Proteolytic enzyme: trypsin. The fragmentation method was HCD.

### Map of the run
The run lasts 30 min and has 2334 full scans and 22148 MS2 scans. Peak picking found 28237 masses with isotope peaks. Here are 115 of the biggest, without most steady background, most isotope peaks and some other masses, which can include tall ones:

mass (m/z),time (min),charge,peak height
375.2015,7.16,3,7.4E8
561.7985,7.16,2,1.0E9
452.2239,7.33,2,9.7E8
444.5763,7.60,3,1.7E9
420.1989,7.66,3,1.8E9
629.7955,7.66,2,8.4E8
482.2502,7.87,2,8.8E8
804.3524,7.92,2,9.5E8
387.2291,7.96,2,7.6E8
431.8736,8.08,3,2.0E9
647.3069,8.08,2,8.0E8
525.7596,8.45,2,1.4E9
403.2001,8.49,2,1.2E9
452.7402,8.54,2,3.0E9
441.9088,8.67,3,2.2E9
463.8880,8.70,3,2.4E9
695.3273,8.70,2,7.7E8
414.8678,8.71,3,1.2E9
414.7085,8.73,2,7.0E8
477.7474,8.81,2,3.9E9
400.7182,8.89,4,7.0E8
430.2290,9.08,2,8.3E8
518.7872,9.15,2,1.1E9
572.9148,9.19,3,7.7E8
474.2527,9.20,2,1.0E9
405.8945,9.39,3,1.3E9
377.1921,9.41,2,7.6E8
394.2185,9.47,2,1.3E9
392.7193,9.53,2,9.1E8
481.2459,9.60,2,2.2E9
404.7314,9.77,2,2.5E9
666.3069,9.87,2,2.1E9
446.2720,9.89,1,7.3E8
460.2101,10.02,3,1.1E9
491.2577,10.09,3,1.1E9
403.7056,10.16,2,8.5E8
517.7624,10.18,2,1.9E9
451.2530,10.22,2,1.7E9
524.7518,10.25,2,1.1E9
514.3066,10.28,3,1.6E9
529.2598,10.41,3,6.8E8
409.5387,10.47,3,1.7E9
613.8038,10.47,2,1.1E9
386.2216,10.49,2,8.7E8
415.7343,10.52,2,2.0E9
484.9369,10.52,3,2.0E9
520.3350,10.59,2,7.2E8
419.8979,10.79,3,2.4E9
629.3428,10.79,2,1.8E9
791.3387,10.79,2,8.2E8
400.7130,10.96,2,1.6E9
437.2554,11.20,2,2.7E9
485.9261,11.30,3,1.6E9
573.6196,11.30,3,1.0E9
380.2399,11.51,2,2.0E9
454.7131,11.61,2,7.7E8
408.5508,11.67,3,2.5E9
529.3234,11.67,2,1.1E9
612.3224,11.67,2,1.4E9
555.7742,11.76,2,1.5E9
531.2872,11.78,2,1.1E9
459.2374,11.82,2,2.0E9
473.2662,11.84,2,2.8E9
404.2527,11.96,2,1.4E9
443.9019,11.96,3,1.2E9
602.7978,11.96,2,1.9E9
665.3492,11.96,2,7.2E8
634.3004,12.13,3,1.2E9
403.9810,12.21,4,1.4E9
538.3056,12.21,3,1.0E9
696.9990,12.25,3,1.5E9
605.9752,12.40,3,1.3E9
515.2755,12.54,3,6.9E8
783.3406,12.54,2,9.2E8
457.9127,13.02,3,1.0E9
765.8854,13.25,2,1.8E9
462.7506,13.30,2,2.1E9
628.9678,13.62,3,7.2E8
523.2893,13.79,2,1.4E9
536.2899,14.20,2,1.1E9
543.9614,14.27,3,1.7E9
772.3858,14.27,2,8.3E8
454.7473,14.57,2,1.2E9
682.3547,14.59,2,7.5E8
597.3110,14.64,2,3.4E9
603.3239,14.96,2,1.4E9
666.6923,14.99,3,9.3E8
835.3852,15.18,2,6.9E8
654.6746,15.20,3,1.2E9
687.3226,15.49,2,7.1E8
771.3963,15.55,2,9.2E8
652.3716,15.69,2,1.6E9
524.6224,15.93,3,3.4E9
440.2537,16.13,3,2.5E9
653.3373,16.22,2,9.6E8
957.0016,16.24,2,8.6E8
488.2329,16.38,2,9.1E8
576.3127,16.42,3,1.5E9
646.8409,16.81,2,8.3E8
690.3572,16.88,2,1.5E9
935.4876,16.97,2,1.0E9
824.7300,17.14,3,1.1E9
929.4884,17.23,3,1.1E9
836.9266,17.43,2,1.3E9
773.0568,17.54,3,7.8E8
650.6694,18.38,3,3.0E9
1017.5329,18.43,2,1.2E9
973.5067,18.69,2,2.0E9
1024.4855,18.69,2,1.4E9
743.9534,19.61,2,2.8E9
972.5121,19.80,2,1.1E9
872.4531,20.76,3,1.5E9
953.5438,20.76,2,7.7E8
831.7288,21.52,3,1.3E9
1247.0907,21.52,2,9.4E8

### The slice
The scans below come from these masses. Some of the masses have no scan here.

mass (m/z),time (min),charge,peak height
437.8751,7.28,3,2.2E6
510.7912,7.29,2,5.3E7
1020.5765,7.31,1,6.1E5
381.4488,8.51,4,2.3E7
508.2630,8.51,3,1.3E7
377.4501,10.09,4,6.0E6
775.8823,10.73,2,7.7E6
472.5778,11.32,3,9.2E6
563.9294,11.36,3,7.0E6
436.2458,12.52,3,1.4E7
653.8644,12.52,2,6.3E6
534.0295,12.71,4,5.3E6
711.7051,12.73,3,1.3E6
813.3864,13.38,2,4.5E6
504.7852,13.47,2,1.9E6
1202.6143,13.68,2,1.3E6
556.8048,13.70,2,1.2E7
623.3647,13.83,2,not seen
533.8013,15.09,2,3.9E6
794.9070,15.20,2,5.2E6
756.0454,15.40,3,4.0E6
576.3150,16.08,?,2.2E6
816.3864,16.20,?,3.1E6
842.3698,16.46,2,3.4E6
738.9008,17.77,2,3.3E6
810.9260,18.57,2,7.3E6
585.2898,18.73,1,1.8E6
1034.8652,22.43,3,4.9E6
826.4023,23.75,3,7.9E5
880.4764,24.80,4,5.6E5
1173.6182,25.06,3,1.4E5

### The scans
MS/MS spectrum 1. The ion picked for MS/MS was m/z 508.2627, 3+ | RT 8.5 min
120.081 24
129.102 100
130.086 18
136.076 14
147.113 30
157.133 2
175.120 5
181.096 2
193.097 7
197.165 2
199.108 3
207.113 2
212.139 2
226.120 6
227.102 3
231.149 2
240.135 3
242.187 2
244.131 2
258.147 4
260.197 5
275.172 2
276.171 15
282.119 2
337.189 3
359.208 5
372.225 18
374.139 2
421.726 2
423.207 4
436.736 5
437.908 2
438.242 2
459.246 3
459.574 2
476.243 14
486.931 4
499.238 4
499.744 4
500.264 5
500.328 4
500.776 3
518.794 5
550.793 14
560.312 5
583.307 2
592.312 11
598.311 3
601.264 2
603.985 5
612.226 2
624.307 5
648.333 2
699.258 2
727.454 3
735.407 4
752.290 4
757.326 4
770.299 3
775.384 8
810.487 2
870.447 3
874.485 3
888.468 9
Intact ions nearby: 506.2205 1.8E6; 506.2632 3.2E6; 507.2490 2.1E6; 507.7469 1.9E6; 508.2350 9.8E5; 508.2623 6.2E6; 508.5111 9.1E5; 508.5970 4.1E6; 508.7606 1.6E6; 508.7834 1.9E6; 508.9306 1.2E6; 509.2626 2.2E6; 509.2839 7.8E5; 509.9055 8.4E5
Peptide call: FKM(ox)PEM(ox)NIKPQK
Assignment confidence: confident, 99%
Explained peaks: 147.113 [y1], 275.172 [y2], 372.225 [y3], 727.454 [y6], 874.485 [y7], 550.793 [y9²⁺], 624.307 [y10²⁺], 276.171 [b2], 423.207 [b3], 129.102 [y1-H2O], 130.086 [y1-NH3], 258.147 [y2-NH3], 810.487 [y7-CH4SO], 518.794 [y9-CH4SO²⁺], 592.312 [y10-CH4SO²⁺], 359.208 [b3-CH4SO], 486.931 [precursor-CH4SO³⁺], 374.139 [internal M(ox)PE], 601.264 [internal PEM(ox)NI], 120.081 [immonium F]

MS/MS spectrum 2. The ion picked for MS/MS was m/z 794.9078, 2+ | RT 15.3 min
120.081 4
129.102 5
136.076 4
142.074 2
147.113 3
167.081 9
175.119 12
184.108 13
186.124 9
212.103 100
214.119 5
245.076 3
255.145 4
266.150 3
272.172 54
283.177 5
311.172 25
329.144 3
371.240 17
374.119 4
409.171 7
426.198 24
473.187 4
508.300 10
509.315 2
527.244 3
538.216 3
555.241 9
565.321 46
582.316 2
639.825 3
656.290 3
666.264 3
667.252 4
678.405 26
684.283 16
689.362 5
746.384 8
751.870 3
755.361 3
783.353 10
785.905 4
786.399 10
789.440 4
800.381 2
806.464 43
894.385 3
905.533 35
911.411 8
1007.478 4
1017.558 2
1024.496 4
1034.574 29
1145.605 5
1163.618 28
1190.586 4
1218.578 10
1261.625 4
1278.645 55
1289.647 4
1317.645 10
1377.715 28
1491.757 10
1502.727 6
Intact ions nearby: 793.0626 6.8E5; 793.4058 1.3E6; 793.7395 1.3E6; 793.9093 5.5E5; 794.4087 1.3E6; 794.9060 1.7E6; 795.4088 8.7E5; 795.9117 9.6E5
Peptide call: PNVDEEVQIGHVPR
Assignment confidence: confident, 99%
Explained peaks: 175.119 [y1], 272.172 [y2], 371.240 [y3], 508.300 [y4], 565.321 [y5], 678.405 [y6], 806.464 [y7], 905.533 [y8], 1034.574 [y9], 1163.618 [y10], 582.316 [y10²⁺], 1278.645 [y11], 639.825 [y11²⁺], 1377.715 [y12], 689.362 [y12²⁺], 1491.757 [y13], 746.384 [y13²⁺], 212.103 [b2], 311.172 [b3], 426.198 [b4], 555.241 [b5], 684.283 [b6], 783.353 [b7], 911.411 [b8], 1024.496 [b9], 1218.578 [b11], 1317.645 [b12], 255.145 [y2-NH3], 789.440 [y7-NH3], 1017.558 [y9-NH3], 1145.605 [y10-H2O], 1261.625 [y11-NH3], 409.171 [b4-NH3], 538.216 [b5-NH3], 667.252 [b6-NH3], 894.385 [b8-NH3], 1007.478 [b9-NH3], 184.108 [a2], 283.177 [a3], 527.244 [a5], 656.290 [a6], 755.361 [a7], 1190.586 [a11], 1289.647 [a12], 785.905 [precursor-H2O²⁺], 786.399 [precursor-NH3²⁺], 186.124 [internal NV-CO], 214.119 [internal NV], 245.076 [internal DE], 329.144 [internal NVD], 374.119 [internal DEE], 473.187 [internal VDEE]

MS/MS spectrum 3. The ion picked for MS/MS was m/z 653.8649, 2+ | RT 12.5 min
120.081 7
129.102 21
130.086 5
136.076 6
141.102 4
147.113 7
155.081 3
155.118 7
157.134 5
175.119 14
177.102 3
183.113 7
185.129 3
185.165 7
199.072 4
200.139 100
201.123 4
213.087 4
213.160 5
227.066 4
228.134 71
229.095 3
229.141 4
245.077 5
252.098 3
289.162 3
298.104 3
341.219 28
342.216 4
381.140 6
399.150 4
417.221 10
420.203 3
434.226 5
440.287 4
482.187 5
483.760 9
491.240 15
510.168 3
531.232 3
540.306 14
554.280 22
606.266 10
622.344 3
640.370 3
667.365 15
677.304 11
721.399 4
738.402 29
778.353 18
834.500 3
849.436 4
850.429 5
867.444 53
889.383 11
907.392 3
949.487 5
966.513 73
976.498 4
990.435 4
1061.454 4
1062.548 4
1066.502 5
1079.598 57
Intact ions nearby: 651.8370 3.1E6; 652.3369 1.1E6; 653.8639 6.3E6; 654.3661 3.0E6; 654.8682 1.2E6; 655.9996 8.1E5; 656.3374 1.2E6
Peptide call: NIIVEALHNQR
Assignment confidence: confident, 99%
Explained peaks: 175.119 [y1], 417.221 [y3], 554.280 [y4], 667.365 [y5], 738.402 [y6], 867.444 [y7], 434.226 [y7²⁺], 966.513 [y8], 483.760 [y8²⁺], 1079.598 [y9], 540.306 [y9²⁺], 228.134 [b2], 341.219 [b3], 440.287 [b4], 640.370 [b6], 849.436 [y7-H2O], 949.487 [y8-NH3], 200.139 [a2], 157.134 [internal AL-CO], 185.129 [internal AL], 185.165 [internal IV-CO], 213.160 [internal IV]

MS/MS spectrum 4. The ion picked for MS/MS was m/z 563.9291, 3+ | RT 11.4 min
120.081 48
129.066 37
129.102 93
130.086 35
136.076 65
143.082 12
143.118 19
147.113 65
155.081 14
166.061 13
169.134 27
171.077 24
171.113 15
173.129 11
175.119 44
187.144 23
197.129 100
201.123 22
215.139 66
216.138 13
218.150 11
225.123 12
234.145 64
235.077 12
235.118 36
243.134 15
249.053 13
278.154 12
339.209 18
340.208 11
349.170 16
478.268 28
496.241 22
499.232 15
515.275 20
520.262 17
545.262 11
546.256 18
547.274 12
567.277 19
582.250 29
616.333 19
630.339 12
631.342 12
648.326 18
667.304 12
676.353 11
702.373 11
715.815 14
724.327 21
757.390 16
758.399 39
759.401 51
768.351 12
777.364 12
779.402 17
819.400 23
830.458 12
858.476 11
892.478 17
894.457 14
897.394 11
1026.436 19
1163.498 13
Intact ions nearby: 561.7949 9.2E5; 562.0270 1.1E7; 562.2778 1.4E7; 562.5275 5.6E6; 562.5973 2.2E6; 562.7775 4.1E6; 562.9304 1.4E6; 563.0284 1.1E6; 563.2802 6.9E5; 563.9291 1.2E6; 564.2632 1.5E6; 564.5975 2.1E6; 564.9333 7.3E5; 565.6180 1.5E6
Peptide call: EINGIHEESNAFDSK
Assignment confidence: confident, 99%
Explained peaks: 147.113 [y1], 234.145 [y2], 349.170 [y3], 496.241 [y4], 567.277 [y5], 768.351 [y7], 897.394 [y8], 1026.436 [y9], 1163.498 [y10], 582.250 [y10²⁺], 667.304 [y12²⁺], 724.327 [y13²⁺], 243.134 [b2], 129.102 [y1-H2O], 130.086 [y1-NH3], 715.815 [y13-NH3²⁺], 225.123 [b2-H2O], 215.139 [a2], 120.081 [immonium F]

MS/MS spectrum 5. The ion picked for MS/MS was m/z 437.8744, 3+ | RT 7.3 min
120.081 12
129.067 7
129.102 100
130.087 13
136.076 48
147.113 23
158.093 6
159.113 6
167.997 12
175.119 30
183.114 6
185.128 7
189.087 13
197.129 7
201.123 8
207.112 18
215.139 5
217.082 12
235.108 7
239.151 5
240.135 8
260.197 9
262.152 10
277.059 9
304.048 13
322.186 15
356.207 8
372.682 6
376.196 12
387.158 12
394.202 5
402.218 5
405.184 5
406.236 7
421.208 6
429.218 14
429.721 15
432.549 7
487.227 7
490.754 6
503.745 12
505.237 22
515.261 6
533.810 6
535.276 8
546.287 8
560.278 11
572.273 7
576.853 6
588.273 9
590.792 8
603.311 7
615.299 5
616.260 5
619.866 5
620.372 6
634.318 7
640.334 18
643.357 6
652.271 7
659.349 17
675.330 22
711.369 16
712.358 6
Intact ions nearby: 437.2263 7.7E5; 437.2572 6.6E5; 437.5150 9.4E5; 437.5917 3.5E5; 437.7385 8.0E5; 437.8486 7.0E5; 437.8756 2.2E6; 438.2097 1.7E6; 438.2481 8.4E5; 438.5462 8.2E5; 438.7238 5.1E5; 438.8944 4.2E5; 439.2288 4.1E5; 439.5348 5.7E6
Peptide call: KQFQQM(ox)ENSR
Assignment confidence: confident, 99%
Explained peaks: 175.119 [y1], 262.152 [y2], 376.196 [y3], 505.237 [y4], 652.271 [y5], 158.093 [y1-NH3], 487.227 [y4-H2O], 588.273 [y5-CH4SO], 239.151 [b2-H2O], 240.135 [b2-NH3], 120.081 [b2-H2O²⁺], 515.261 [b4-NH3]

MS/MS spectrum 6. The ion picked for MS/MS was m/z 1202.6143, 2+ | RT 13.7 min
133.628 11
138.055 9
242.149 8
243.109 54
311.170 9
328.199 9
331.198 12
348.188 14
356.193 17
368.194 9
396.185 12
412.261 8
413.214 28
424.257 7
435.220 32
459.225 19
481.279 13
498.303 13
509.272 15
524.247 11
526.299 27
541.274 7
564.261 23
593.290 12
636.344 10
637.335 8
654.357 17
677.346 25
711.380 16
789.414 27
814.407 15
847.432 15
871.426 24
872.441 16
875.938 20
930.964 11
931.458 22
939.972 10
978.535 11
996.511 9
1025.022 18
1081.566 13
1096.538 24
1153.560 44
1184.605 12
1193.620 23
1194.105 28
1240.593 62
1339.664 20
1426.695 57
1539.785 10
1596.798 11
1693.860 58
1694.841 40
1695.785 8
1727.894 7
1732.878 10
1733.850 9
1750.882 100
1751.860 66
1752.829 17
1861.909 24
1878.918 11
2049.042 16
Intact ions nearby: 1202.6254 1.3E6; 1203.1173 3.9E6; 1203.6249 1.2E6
Peptide call: GGQIGLQGPGLSVSGPQGHLESGSGK
Assignment confidence: confident, 99%
Explained peaks: 348.188 [y4], 435.220 [y5], 564.261 [y6], 677.346 [y7], 814.407 [y8], 871.426 [y9], 1096.538 [y11], 1153.560 [y12], 1240.593 [y13], 1339.664 [y14], 1426.695 [y15], 1539.785 [y16], 1596.798 [y17], 1693.860 [y18], 847.432 [y18²⁺], 1750.882 [y19], 875.938 [y19²⁺], 1878.918 [y20], 939.972 [y20²⁺], 996.511 [y21²⁺], 2049.042 [y22], 1025.022 [y22²⁺], 1081.566 [y23²⁺], 243.109 [b3], 356.193 [b4], 413.214 [b5], 526.299 [b6], 654.357 [b7], 711.380 [b8], 978.535 [b11], 1727.894 [b19], 1732.878 [y19-H2O], 1733.850 [y19-NH3], 1861.909 [y20-NH3], 930.964 [y20-H2O²⁺], 931.458 [y20-NH3²⁺], 396.185 [b5-NH3], 509.272 [b6-NH3], 636.344 [b7-H2O], 637.335 [b7-NH3], 328.199 [a4], 498.303 [a6], 1193.620 [precursor-H2O²⁺], 1194.105 [precursor-NH3²⁺], 242.149 [internal QI]

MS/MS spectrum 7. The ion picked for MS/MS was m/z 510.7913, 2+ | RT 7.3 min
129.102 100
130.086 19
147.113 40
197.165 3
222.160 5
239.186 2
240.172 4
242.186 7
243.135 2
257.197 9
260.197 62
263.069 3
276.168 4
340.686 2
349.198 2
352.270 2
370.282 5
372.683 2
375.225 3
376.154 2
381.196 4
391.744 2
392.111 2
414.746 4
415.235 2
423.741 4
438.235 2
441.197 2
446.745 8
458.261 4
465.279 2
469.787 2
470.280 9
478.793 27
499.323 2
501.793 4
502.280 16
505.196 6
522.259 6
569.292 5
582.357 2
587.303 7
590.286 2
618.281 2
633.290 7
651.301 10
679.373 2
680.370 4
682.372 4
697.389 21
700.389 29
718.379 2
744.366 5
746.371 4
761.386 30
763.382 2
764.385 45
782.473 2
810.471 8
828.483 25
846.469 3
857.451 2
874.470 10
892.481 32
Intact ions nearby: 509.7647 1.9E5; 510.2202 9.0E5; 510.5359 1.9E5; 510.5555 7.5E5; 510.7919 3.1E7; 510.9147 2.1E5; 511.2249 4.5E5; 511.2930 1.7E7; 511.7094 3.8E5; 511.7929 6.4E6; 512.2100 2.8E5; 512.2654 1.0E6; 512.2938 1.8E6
Peptide call: KKLEM(ox)DLK
Assignment confidence: confident, 99%
Explained peaks: 147.113 [y1], 260.197 [y2], 375.225 [y3], 522.259 [y4], 651.301 [y5], 764.385 [y6], 892.481 [y7], 446.745 [y7²⁺], 257.197 [b2], 370.282 [b3], 499.323 [b4], 761.386 [b6], 381.196 [b6²⁺], 874.470 [b7], 129.102 [y1-H2O], 130.086 [y1-NH3], 242.186 [y2-H2O], 458.261 [y4-CH4SO], 587.303 [y5-CH4SO], 633.290 [y5-H2O], 700.389 [y6-CH4SO], 746.371 [y6-H2O], 828.483 [y7-CH4SO], 414.746 [y7-CH4SO²⁺], 438.235 [y7-NH3²⁺], 239.186 [b2-H2O], 240.172 [b2-NH3], 352.270 [b3-H2O], 582.357 [b5-CH4SO], 697.389 [b6-CH4SO], 744.366 [b6-NH3], 372.683 [b6-NH3²⁺], 810.471 [b7-CH4SO], 857.451 [b7-NH3], 478.793 [precursor-CH4SO²⁺], 502.280 [precursor-NH3²⁺], 243.135 [internal LE], 263.069 [internal M(ox)D], 376.154 [internal M(ox)DL], 392.111 [internal EM(ox)D], 505.196 [internal LEM(ox)D]

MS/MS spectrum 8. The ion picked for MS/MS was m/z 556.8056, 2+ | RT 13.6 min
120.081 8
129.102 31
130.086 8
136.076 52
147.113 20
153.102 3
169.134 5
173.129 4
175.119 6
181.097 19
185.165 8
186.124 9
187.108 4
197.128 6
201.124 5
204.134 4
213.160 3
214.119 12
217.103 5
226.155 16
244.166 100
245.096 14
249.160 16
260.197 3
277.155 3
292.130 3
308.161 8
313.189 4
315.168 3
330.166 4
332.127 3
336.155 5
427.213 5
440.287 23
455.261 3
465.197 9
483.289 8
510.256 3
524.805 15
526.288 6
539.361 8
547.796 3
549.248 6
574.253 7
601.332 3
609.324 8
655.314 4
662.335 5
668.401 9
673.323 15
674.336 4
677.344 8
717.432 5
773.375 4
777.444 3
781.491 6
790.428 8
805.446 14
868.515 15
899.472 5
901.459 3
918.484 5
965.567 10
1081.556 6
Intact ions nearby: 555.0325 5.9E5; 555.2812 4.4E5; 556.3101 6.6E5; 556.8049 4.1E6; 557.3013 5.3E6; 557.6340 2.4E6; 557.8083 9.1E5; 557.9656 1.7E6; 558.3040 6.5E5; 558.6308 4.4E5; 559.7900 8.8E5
Peptide call: M(ox)PSLEVPVPK
Assignment confidence: confident, 99%
Explained peaks: 147.113 [y1], 244.166 [y2], 440.287 [y4], 539.361 [y5], 668.401 [y6], 868.515 [y8], 965.567 [y9], 483.289 [y9²⁺], 245.096 [b2], 332.127 [b3], 574.253 [b5], 673.323 [b6], 129.102 [y1-H2O], 130.086 [y1-NH3], 226.155 [y2-H2O], 181.097 [b2-CH4SO], 510.256 [b5-CH4SO], 609.324 [b6-CH4SO], 655.314 [b6-H2O], 805.446 [b8-CH4SO], 217.103 [a2], 524.805 [precursor-CH4SO²⁺], 547.796 [precursor-H2O²⁺], 169.134 [internal VP-CO], 173.129 [internal SL-CO], 197.128 [internal VP], 201.124 [internal SL], 330.166 [internal SLE], 526.288 [internal PSLEV]

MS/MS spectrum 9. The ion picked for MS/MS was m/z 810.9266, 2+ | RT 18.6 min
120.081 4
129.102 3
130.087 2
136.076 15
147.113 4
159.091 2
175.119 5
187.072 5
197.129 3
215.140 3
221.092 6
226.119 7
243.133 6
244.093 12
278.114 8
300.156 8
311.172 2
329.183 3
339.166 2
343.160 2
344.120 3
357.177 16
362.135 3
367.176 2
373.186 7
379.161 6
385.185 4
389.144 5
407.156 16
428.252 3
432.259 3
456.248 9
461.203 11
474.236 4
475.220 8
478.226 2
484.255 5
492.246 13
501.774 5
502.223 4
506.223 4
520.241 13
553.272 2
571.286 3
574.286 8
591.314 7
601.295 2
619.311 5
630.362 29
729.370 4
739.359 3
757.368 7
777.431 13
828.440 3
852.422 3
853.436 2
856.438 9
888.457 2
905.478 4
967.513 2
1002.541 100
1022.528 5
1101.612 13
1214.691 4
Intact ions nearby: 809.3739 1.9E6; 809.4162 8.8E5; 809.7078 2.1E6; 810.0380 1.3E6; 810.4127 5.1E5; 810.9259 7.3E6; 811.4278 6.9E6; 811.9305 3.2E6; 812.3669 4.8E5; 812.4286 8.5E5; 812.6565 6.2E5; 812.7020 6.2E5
Peptide call: YGGELVPQFPTWVK
Assignment confidence: confident, 99%
Explained peaks: 147.113 [y1], 432.259 [y3], 630.362 [y5], 777.431 [y6], 1002.541 [y8], 501.774 [y8²⁺], 1101.612 [y9], 1214.691 [y10], 221.092 [b2], 278.114 [b3], 407.156 [b4], 520.241 [b5], 619.311 [b6], 129.102 [y1-H2O], 130.087 [y1-NH3], 888.457 [y7-NH3], 389.144 [b4-H2O], 601.295 [b6-H2O], 379.161 [a4], 492.246 [a5], 591.314 [a6], 187.072 [internal GE], 197.129 [internal VP], 215.140 [internal EL-CO], 226.119 [internal PQ], 243.133 [internal EL], 244.093 [internal GGE], 300.156 [internal GEL], 357.177 [internal GGEL], 367.176 [internal PTW-H2O], 373.186 [internal PQF], 385.185 [internal PTW], 474.236 [internal QFPT], 484.255 [internal PTWV], 571.286 [internal PQFPT], 757.368 [internal PQFPTW], 120.081 [immonium F], 136.076 [immonium Y], 159.091 [immonium W]

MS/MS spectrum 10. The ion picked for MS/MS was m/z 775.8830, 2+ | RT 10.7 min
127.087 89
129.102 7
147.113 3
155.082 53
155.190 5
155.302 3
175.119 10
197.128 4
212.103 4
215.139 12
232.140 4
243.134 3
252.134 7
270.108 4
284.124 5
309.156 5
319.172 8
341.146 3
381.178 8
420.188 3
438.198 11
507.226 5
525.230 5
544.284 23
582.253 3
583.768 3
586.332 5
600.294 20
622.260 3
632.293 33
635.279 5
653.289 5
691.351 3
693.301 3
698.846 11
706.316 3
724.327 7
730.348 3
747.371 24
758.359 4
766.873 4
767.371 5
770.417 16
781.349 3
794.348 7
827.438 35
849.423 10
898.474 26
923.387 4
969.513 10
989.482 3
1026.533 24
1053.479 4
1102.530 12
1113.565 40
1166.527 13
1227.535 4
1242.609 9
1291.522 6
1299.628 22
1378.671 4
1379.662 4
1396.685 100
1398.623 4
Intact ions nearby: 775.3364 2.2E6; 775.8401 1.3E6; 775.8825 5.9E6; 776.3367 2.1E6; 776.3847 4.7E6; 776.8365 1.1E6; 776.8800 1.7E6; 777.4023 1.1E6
Peptide call: GPPGESGAAGPSGPIGSR
Assignment confidence: confident, 99%
Explained peaks: 175.119 [y1], 319.172 [y3], 586.332 [y6], 770.417 [y8], 827.438 [y9], 898.474 [y10], 969.513 [y11], 1026.533 [y12], 1113.565 [y13], 1242.609 [y14], 1299.628 [y15], 1396.685 [y16], 698.846 [y16²⁺], 747.371 [y17²⁺], 155.082 [b2], 252.134 [b3], 309.156 [b4], 438.198 [b5], 525.230 [b6], 582.253 [b7], 653.289 [b8], 724.327 [b9], 781.349 [b10], 1378.671 [y16-H2O], 1379.662 [y16-NH3], 420.188 [b5-H2O], 635.279 [b8-H2O], 706.316 [b9-H2O], 127.087 [a2], 766.873 [precursor-H2O²⁺], 767.371 [precursor-NH3²⁺], 284.124 [internal PGE], 381.178 [internal PPGE]

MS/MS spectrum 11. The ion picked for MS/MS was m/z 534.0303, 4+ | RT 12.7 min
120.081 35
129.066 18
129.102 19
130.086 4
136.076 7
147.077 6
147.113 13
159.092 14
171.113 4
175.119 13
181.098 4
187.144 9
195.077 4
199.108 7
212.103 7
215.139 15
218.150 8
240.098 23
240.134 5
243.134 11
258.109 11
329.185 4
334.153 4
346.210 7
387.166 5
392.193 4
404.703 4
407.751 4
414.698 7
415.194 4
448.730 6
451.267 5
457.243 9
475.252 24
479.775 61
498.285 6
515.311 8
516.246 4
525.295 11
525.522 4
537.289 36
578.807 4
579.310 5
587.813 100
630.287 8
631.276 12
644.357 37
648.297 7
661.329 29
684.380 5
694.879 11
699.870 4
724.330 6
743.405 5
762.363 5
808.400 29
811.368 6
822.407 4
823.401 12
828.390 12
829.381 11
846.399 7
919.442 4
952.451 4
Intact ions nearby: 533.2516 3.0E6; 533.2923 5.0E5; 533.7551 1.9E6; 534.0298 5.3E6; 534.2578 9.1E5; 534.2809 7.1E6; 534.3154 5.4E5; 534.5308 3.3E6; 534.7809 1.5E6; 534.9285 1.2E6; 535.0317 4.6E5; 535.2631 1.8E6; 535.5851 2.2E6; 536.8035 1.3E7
Peptide call: QKEFDPTITDGSLSVPSRR
Assignment confidence: confident, 99%
Explained peaks: 175.119 [y1], 515.311 [y4], 407.751 [y7²⁺], 451.267 [y8²⁺], 479.775 [y9²⁺], 537.289 [y10²⁺], 587.813 [y11²⁺], 644.357 [y12²⁺], 694.879 [y13²⁺], 743.405 [y14²⁺], 648.297 [b5], 846.399 [b7], 684.380 [y6-NH3], 578.807 [y11-H2O²⁺], 240.134 [b2-NH3], 120.081 [b2-H2O²⁺], 516.246 [b4-NH3], 630.287 [b5-H2O], 631.276 [b5-NH3], 828.390 [b7-H2O], 829.381 [b7-NH3], 414.698 [b7-H2O²⁺], 415.194 [b7-NH3²⁺], 171.113 [internal PT-CO], 181.098 [internal PT-H2O], 187.144 [internal TI-CO], 199.108 [internal PT], 215.139 [internal TI], 579.310 [y11-H2O²⁺ M+1]

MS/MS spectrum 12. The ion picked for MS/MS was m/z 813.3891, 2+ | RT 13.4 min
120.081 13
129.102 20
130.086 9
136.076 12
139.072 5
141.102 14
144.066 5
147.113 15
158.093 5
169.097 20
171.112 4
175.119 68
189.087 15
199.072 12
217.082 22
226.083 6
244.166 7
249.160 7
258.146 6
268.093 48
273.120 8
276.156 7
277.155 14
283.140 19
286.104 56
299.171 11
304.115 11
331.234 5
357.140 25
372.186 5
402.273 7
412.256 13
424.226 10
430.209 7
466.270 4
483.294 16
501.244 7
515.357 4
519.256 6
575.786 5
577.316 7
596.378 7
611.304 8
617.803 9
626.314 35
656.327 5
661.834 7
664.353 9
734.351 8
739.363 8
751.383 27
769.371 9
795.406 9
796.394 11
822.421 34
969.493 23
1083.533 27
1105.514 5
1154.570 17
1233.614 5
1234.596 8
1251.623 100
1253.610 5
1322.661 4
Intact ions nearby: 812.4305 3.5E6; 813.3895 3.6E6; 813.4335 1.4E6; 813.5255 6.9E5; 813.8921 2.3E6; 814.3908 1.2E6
Peptide call: DTSAPANFASSSTLEK
Assignment confidence: confident, 99%
Explained peaks: 147.113 [y1], 276.156 [y2], 577.316 [y5], 664.353 [y6], 751.383 [y7], 822.421 [y8], 969.493 [y9], 1083.533 [y10], 1154.570 [y11], 1251.623 [y12], 626.314 [y12²⁺], 1322.661 [y13], 661.834 [y13²⁺], 217.082 [b2], 304.115 [b3], 129.102 [y1-H2O], 130.086 [y1-NH3], 258.146 [y2-H2O], 734.351 [y7-NH3], 1233.614 [y12-H2O], 1234.596 [y12-NH3], 617.803 [y12-NH3²⁺], 199.072 [b2-H2O], 286.104 [b3-H2O], 357.140 [b4-H2O], 189.087 [a2], 141.102 [internal AP-CO], 169.097 [internal AP], 283.140 [internal PAN], 430.209 [internal PANF], 501.244 [internal PANFA], 120.081 [immonium F]

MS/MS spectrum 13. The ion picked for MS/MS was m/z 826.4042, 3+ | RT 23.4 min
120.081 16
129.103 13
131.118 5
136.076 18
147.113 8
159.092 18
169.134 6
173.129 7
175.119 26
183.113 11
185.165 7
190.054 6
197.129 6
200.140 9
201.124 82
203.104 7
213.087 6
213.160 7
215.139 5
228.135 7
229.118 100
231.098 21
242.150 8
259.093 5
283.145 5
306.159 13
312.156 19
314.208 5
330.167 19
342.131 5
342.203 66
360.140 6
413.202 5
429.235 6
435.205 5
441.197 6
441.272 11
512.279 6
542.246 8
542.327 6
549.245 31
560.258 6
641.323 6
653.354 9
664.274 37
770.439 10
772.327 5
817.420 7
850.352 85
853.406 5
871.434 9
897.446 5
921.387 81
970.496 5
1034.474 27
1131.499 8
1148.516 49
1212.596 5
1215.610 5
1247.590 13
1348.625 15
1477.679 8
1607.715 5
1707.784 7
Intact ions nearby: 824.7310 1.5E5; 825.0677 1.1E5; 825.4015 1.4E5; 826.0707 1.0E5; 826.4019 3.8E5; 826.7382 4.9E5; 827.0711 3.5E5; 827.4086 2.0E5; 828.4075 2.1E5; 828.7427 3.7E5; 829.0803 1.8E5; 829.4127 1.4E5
Peptide call: DLIVTEVTEETVNLAWDNEMR
Assignment confidence: confident, 99%
Explained peaks: 175.119 [y1], 306.159 [y2], 435.205 [y3], 549.245 [y4], 664.274 [y5], 850.352 [y6], 921.387 [y7], 1034.474 [y8], 1148.516 [y9], 1247.590 [y10], 1348.625 [y11], 1477.679 [y12], 1707.784 [y14], 229.118 [b2], 342.203 [b3], 441.272 [b4], 770.439 [b7], 1131.499 [y9-NH3], 653.354 [b6-H2O], 1212.596 [b11-H2O], 201.124 [a2], 314.208 [a3], 185.165 [internal IV-CO], 200.140 [internal NL-CO], 203.104 [internal TE-CO], 213.087 [internal TE-H2O], 213.160 [internal IV], 228.135 [internal NL], 231.098 [internal TE], 259.093 [internal EE], 312.156 [internal VTE-H2O], 330.167 [internal VTE], 342.131 [internal TEE-H2O], 360.140 [internal TEE], 429.235 [internal VTEV], 159.092 [immonium W]

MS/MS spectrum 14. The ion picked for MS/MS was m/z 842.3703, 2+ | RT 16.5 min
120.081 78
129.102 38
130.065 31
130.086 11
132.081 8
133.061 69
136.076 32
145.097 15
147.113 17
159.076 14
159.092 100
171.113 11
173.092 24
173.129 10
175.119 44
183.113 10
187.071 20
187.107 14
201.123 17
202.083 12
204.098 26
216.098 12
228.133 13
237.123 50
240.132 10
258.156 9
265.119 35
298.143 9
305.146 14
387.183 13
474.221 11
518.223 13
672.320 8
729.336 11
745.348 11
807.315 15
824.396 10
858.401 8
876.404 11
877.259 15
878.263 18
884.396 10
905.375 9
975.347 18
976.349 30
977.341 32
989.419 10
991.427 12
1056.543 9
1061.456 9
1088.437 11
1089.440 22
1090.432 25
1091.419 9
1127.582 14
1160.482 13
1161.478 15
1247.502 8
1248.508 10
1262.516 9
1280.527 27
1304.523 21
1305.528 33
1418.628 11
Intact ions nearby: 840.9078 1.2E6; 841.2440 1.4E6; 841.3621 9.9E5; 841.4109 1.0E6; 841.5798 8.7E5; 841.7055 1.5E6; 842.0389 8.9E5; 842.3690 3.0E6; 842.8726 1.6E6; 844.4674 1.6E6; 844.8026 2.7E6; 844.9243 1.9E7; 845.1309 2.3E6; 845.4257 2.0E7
Peptide call: TGLDSPTGFDSSDVTAN
Assignment confidence: confident, 99%
Explained peaks: 133.061 [y1], 204.098 [y2], 305.146 [y3], 159.076 [b2], 387.183 [b4], 474.221 [b5], 672.320 [b7], 729.336 [b8], 876.404 [b9], 991.427 [b10], 1280.527 [b13], 187.071 [y2-NH3], 858.401 [b9-H2O], 1262.516 [b13-H2O], 518.223 [internal PTGFD], 120.081 [immonium F]

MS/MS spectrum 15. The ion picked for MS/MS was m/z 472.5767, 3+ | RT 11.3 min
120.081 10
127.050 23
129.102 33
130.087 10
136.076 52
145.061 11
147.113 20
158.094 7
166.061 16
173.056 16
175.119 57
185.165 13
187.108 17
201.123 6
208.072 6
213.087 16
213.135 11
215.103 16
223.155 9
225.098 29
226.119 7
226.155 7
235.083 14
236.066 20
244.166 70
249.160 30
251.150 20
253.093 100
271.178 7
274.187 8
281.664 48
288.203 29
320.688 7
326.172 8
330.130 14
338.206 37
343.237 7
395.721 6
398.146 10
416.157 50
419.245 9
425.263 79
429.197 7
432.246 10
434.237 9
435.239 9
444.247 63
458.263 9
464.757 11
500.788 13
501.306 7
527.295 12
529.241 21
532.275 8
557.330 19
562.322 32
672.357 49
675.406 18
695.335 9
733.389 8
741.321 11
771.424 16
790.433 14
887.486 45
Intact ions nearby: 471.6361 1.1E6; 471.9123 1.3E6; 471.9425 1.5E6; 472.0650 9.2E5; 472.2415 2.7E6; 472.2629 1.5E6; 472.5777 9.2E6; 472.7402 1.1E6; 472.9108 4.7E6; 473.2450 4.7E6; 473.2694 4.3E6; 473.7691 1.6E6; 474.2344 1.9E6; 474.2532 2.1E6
Peptide call: DHYLPDLHHLR
Assignment confidence: possible, 50%
Alternative assignments: DHYLPDLHHIR [possible, 50%]
The sequence fits with Ile and with Leu.
Explained peaks, assuming the first: 175.119 [y1], 288.203 [y2], 425.263 [y3], 213.135 [y3²⁺], 562.322 [y4], 281.664 [y4²⁺], 675.406 [y5], 338.206 [y5²⁺], 790.433 [y6], 395.721 [y6²⁺], 887.486 [y7], 444.247 [y7²⁺], 500.788 [y8²⁺], 434.237 [y10³⁺], 253.093 [b2], 127.050 [b2²⁺], 416.157 [b3], 529.241 [b4], 741.321 [b6], 158.094 [y1-NH3], 271.178 [y2-NH3], 435.239 [y7-H2O²⁺], 235.083 [b2-H2O], 398.146 [b3-H2O], 225.098 [a2], 213.087 [internal PD], 223.155 [internal LH-CO], 251.150 [internal LH], 326.172 [internal LPD], 136.076 [immonium Y]

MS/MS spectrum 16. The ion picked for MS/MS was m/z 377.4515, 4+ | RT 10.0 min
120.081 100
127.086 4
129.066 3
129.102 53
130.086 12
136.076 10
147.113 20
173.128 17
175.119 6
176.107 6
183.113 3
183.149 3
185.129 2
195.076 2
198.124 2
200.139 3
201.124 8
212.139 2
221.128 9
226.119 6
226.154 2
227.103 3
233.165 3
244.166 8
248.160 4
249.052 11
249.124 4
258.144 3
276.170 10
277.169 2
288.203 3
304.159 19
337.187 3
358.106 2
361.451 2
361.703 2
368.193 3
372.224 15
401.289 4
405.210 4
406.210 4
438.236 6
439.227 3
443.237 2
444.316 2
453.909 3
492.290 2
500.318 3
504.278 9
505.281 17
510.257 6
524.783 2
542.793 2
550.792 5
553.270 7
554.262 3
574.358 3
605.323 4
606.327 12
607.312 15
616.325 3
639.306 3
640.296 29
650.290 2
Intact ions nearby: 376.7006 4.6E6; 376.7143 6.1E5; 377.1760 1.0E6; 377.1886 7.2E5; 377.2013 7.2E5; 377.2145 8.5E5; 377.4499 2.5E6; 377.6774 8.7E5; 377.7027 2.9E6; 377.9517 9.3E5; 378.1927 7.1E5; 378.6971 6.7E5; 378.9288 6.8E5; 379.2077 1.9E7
Relative to scan 1, the neutral mass is about 15.99 Da lighter. Recurring here: scan 1's b2, y1, y3 and y9²⁺.
Peptide call: FKMPEM(ox)NIKPQK
Assignment confidence: likely, 75%
Alternative assignments: FKM(ox)PEMNIKPQK [unlikely, 25%]
Same sequence; the site is what is uncertain.
Explained peaks, assuming the first: 147.113 [y1], 372.224 [y3], 500.318 [y4], 550.792 [y9²⁺], 453.909 [y11³⁺], 276.170 [b2], 129.102 [y1-H2O], 130.086 [y1-NH3], 258.144 [y2-NH3], 607.312 [y10-H2O²⁺], 361.451 [precursor-CH4SO⁴⁺], 120.081 [immonium F], 361.703 [precursor-CH4SO⁴⁺ M+1]

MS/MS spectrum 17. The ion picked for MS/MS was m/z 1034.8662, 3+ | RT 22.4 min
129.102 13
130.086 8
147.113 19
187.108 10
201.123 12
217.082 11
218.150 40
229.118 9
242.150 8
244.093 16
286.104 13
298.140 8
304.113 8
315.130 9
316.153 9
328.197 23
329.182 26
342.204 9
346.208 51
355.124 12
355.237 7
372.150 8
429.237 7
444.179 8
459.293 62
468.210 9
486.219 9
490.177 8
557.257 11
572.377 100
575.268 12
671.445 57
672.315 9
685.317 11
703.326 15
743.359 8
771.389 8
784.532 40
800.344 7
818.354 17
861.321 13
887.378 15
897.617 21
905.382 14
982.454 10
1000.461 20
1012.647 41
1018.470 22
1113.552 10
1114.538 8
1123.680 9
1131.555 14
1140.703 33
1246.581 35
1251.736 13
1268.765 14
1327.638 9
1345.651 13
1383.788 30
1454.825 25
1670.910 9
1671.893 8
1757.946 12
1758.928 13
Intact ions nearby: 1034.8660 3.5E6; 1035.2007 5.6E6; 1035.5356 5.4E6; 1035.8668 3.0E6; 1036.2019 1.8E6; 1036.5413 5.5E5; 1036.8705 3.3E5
Peptide call: LSDSTAGADSLLDVSSEADQQDLLVLLQAK
Assignment confidence: confident, 99%
Explained peaks: 147.113 [y1], 218.150 [y2], 346.208 [y3], 459.293 [y4], 572.377 [y5], 671.445 [y6], 784.532 [y7], 897.617 [y8], 1012.647 [y9], 1140.703 [y10], 1268.765 [y11], 1383.788 [y12], 1454.825 [y13], 1670.910 [y15], 1757.946 [y16], 201.123 [b2], 316.153 [b3], 575.268 [b6], 703.326 [b8], 818.354 [b9], 905.382 [b10], 1018.470 [b11], 1131.555 [b12], 1246.581 [b13], 1345.651 [b14], 129.102 [y1-H2O], 130.086 [y1-NH3], 328.197 [y3-H2O], 329.182 [y3-NH3], 1123.680 [y10-NH3], 1251.736 [y11-NH3], 298.140 [b3-H2O], 486.219 [b5-H2O], 557.257 [b6-H2O], 685.317 [b8-H2O], 800.344 [b9-H2O], 887.378 [b10-H2O], 1000.461 [b11-H2O], 1113.552 [b12-H2O], 1327.638 [b14-H2O], 187.108 [internal VS], 217.082 [internal SE], 229.118 [internal LD], 242.150 [internal LQ], 244.093 [internal DQ], 286.104 [internal DST-H2O], 304.113 [internal DST], 315.130 [internal ADQ], 342.204 [internal LLD], 355.237 [internal LLQ], 372.150 [internal DQQ], 429.237 [internal DSLL]

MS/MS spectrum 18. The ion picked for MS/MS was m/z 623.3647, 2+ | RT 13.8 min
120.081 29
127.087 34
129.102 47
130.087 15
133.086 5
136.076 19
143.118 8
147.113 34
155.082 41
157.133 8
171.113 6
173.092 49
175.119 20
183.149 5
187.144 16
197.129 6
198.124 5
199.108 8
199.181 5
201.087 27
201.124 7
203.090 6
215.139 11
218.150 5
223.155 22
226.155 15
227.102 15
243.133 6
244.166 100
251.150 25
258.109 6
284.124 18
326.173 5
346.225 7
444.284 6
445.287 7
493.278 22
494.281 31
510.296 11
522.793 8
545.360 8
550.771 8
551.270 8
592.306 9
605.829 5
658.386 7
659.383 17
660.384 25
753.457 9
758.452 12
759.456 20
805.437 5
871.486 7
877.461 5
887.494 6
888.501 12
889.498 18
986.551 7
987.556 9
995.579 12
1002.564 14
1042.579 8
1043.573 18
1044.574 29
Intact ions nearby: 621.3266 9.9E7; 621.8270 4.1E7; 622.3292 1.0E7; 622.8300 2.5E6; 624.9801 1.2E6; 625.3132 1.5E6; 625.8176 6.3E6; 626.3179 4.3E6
Peptide call: HLLEPIALDPK
Assignment confidence: probable, 90%
Explained peaks: 147.113 [y1], 244.166 [y2], 753.457 [y7], 995.579 [y9], 251.150 [b2], 493.278 [b4], 1002.564 [b9], 129.102 [y1-H2O], 130.087 [y1-NH3], 226.155 [y2-H2O], 346.225 [b3-H2O], 223.155 [a2], 326.173 [internal LDP], 510.296 [internal PIALD]

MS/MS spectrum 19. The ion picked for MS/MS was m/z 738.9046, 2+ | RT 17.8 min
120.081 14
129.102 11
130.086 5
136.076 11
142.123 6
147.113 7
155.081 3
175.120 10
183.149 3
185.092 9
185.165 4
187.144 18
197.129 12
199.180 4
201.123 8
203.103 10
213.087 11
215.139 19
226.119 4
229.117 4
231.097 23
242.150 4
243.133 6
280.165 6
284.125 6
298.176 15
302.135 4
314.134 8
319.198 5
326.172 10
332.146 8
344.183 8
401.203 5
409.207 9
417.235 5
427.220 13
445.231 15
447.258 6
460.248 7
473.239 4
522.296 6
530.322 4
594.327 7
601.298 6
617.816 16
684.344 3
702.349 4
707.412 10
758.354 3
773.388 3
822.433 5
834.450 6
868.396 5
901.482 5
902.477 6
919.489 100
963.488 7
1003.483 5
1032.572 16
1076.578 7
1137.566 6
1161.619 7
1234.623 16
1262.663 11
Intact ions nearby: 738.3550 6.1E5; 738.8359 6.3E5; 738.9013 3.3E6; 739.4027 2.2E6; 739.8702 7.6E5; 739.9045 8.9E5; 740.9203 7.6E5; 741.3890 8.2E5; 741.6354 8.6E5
Peptide call: LTTELPDLFQTAK
Assignment confidence: confident, 99%
Explained peaks: 147.113 [y1], 319.198 [y3], 447.258 [y4], 594.327 [y5], 707.412 [y6], 822.433 [y7], 919.489 [y8], 460.248 [y8²⁺], 1032.572 [y9], 1161.619 [y10], 1262.663 [y11], 215.139 [b2], 445.231 [b4], 129.102 [y1-H2O], 130.086 [y1-NH3], 201.123 [y2-NH3], 901.482 [y8-H2O], 197.129 [b2-H2O], 298.176 [b3-H2O], 427.220 [b4-H2O], 187.144 [a2], 417.235 [a4], 185.092 [internal PD-CO], 203.103 [internal TT], 213.087 [internal PD], 229.117 [internal DL], 231.097 [internal TE], 243.133 [internal EL], 314.134 [internal TTE-H2O], 326.172 [internal LPD], 332.146 [internal TTE], 344.183 [internal TEL], 473.239 [internal PDLF], 601.298 [internal PDLFQ], 702.349 [internal PDLFQT], 120.081 [immonium F], 902.477 [y8-H2O M+1]

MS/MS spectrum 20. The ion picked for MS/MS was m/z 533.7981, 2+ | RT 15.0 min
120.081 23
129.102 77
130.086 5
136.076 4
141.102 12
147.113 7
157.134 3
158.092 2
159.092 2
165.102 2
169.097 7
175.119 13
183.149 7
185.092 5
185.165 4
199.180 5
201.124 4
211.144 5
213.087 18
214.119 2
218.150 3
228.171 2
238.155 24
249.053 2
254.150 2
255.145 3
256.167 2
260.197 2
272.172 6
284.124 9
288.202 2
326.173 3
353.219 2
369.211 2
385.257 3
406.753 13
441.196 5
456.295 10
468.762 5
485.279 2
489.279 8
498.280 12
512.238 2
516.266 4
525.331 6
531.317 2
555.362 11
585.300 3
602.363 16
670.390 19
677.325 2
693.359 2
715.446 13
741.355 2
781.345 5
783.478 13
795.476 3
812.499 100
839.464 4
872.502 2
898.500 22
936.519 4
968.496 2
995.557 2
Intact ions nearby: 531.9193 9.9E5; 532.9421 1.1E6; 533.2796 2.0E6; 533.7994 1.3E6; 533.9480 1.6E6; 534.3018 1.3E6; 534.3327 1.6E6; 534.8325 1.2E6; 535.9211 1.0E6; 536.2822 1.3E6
Peptide call: APDLDVALPR
Assignment confidence: confident, 99%
Explained peaks: 175.119 [y1], 272.172 [y2], 385.257 [y3], 456.295 [y4], 555.362 [y5], 670.390 [y6], 783.478 [y7], 898.500 [y8], 995.557 [y9], 498.280 [y9²⁺], 169.097 [b2], 284.124 [b3], 512.238 [b5], 158.092 [y1-NH3], 255.145 [y2-NH3], 489.279 [y9-H2O²⁺], 141.102 [a2], 326.173 [internal PDL], 441.196 [internal PDLD]

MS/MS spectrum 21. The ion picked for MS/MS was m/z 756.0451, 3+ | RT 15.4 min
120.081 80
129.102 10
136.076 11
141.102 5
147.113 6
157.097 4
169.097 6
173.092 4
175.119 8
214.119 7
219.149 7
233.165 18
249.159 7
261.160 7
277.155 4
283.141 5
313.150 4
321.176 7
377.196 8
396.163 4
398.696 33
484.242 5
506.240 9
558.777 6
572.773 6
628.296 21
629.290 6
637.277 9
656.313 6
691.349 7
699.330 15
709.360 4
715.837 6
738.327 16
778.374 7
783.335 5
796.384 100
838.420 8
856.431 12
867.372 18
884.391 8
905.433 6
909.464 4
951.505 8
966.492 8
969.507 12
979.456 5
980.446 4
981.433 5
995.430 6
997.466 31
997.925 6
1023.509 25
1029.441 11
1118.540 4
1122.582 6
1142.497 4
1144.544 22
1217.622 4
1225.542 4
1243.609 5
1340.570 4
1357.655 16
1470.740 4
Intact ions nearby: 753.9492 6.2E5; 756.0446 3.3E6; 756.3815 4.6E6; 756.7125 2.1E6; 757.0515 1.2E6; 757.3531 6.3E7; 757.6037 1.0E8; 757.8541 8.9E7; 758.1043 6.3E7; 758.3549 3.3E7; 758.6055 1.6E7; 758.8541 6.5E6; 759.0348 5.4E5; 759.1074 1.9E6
Peptide call: AEGPQHYTLFVGGLPAGSYSSK
Assignment confidence: confident, 99%
Explained peaks: 147.113 [y1], 321.176 [y3], 484.242 [y4], 628.296 [y6], 699.330 [y7], 796.384 [y8], 398.696 [y8²⁺], 909.464 [y9], 966.492 [y10], 1023.509 [y11], 1122.582 [y12], 783.335 [b7], 884.391 [b8], 997.466 [b9], 1144.544 [b10], 572.773 [b10²⁺], 1243.609 [b11], 1357.655 [b13], 1470.740 [b14], 129.102 [y1-H2O], 778.374 [y8-H2O], 867.372 [b8-NH3], 979.456 [b9-H2O], 980.446 [b9-NH3], 173.092 [a2], 141.102 [internal PA-CO], 157.097 [internal VG], 169.097 [internal PA], 214.119 [internal VGG], 233.165 [internal LF-CO], 261.160 [internal LF], 283.141 [internal GPQ], 313.150 [internal PAGS], 120.081 [immonium F], 136.076 [immonium Y]

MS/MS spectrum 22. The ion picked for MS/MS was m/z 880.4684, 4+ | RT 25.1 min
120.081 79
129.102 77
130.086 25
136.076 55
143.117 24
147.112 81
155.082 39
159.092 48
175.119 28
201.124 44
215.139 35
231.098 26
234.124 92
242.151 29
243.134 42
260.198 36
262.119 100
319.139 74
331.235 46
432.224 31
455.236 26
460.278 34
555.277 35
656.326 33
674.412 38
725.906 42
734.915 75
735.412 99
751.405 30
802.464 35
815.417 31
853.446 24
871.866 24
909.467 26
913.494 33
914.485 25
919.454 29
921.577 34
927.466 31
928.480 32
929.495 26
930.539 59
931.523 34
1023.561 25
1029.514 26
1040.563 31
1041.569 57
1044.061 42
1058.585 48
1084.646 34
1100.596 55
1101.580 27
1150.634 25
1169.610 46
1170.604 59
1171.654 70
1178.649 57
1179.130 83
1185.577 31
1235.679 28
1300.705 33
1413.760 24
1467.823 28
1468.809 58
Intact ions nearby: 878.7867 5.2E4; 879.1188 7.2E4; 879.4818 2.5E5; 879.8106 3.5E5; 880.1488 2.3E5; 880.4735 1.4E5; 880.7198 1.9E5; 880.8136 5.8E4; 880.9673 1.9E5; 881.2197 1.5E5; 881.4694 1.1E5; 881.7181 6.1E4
Peptide call: NFGISVTEAMLGVITEADKEIELQQQTIEALK
Assignment confidence: confident, 99%
Explained peaks: 147.112 [y1], 260.198 [y2], 331.235 [y3], 460.278 [y4], 674.412 [y6], 802.464 [y7], 930.539 [y8], 1058.585 [y9], 1171.654 [y10], 1300.705 [y11], 1044.061 [y18²⁺], 1100.596 [y19²⁺], 1178.649 [y21²⁺], 262.119 [b2], 319.139 [b3], 432.224 [b4], 919.454 [b9], 129.102 [y1-H2O], 130.086 [y1-NH3], 913.494 [y8-NH3], 1040.563 [y9-H2O], 1041.569 [y9-NH3], 1169.610 [y21-H2O²⁺], 234.124 [a2], 201.124 [internal IS], 215.139 [internal IT], 231.098 [internal TE], 242.151 [internal LQ], 243.134 [internal EI], 120.081 [immonium F]

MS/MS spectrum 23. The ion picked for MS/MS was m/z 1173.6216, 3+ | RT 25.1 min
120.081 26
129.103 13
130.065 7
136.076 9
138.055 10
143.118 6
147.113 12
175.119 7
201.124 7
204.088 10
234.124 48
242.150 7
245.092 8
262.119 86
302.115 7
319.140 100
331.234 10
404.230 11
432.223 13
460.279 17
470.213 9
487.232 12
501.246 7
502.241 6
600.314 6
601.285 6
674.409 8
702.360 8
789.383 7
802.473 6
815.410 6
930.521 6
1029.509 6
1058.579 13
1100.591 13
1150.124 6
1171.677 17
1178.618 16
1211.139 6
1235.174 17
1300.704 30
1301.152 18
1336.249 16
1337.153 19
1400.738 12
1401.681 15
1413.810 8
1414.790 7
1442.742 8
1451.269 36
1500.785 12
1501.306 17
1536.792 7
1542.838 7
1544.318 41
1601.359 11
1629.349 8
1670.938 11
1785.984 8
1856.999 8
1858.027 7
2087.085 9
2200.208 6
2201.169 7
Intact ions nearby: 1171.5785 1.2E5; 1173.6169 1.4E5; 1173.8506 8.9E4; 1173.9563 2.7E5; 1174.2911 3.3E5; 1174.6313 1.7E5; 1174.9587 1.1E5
The same neutral mass as scan 22, at another charge and at about the same time. Shared peaks include that scan's y4, y6, y7, y8, y9, y10, y11 and y19²⁺.
Peptide call: NFGISVTEAMLGVITEADKEIELQQQTIEALK
Assignment confidence: confident, 99%
Explained peaks: 147.113 [y1], 331.234 [y3], 460.279 [y4], 674.409 [y6], 802.473 [y7], 930.521 [y8], 1058.579 [y9], 1171.677 [y10], 1300.704 [y11], 1413.810 [y12], 1542.838 [y13], 1670.938 [y14], 1785.984 [y15], 1856.999 [y16], 2087.085 [y18], 2200.208 [y19], 1100.591 [y19²⁺], 1150.124 [y20²⁺], 1178.618 [y21²⁺], 1235.174 [y22²⁺], 1400.738 [y25²⁺], 1451.269 [y26²⁺], 1500.785 [y27²⁺], 1544.318 [y28²⁺], 1629.349 [y30²⁺], 262.119 [b2], 319.140 [b3], 432.223 [b4], 129.103 [y1-H2O], 1442.742 [y26-NH3²⁺], 245.092 [b2-NH3], 302.115 [b3-NH3], 501.246 [b5-H2O], 600.314 [b6-H2O], 234.124 [a2], 404.230 [a4], 201.124 [internal IS], 242.150 [internal LQ], 120.081 [immonium F]

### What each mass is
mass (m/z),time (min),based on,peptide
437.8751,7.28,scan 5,KQFQQM(ox)ENSR
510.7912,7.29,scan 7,KKLEM(ox)DLK
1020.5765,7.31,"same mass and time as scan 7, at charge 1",KKLEM(ox)DLK
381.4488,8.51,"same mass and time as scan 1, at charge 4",FKM(ox)PEM(ox)NIKPQK
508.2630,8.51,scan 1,FKM(ox)PEM(ox)NIKPQK
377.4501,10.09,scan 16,FKMPEM(ox)NIKPQK (site uncertain)
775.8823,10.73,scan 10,GPPGESGAAGPSGPIGSR
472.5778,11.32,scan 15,DHYLPDLHHLR (I or L uncertain)
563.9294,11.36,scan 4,EINGIHEESNAFDSK
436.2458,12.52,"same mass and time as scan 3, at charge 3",NIIVEALHNQR
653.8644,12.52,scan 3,NIIVEALHNQR
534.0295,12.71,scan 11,QKEFDPTITDGSLSVPSRR
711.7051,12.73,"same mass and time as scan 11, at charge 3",QKEFDPTITDGSLSVPSRR
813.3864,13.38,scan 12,DTSAPANFASSSTLEK
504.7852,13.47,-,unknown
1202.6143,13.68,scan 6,GGQIGLQGPGLSVSGPQGHLESGSGK
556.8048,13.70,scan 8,M(ox)PSLEVPVPK
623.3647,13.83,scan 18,HLLEPIALDPK
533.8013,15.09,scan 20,APDLDVALPR
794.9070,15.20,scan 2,PNVDEEVQIGHVPR
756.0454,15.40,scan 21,AEGPQHYTLFVGGLPAGSYSSK
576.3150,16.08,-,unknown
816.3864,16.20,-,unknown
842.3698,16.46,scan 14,TGLDSPTGFDSSDVTAN
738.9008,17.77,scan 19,LTTELPDLFQTAK
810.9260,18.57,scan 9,YGGELVPQFPTWVK
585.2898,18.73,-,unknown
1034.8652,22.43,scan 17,LSDSTAGADSLLDVSSEADQQDLLVLLQAK
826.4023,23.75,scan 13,DLIVTEVTEETVNLAWDNEMR
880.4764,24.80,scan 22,NFGISVTEAMLGVITEADKEIELQQQTIEALK
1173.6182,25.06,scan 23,NFGISVTEAMLGVITEADKEIELQQQTIEALK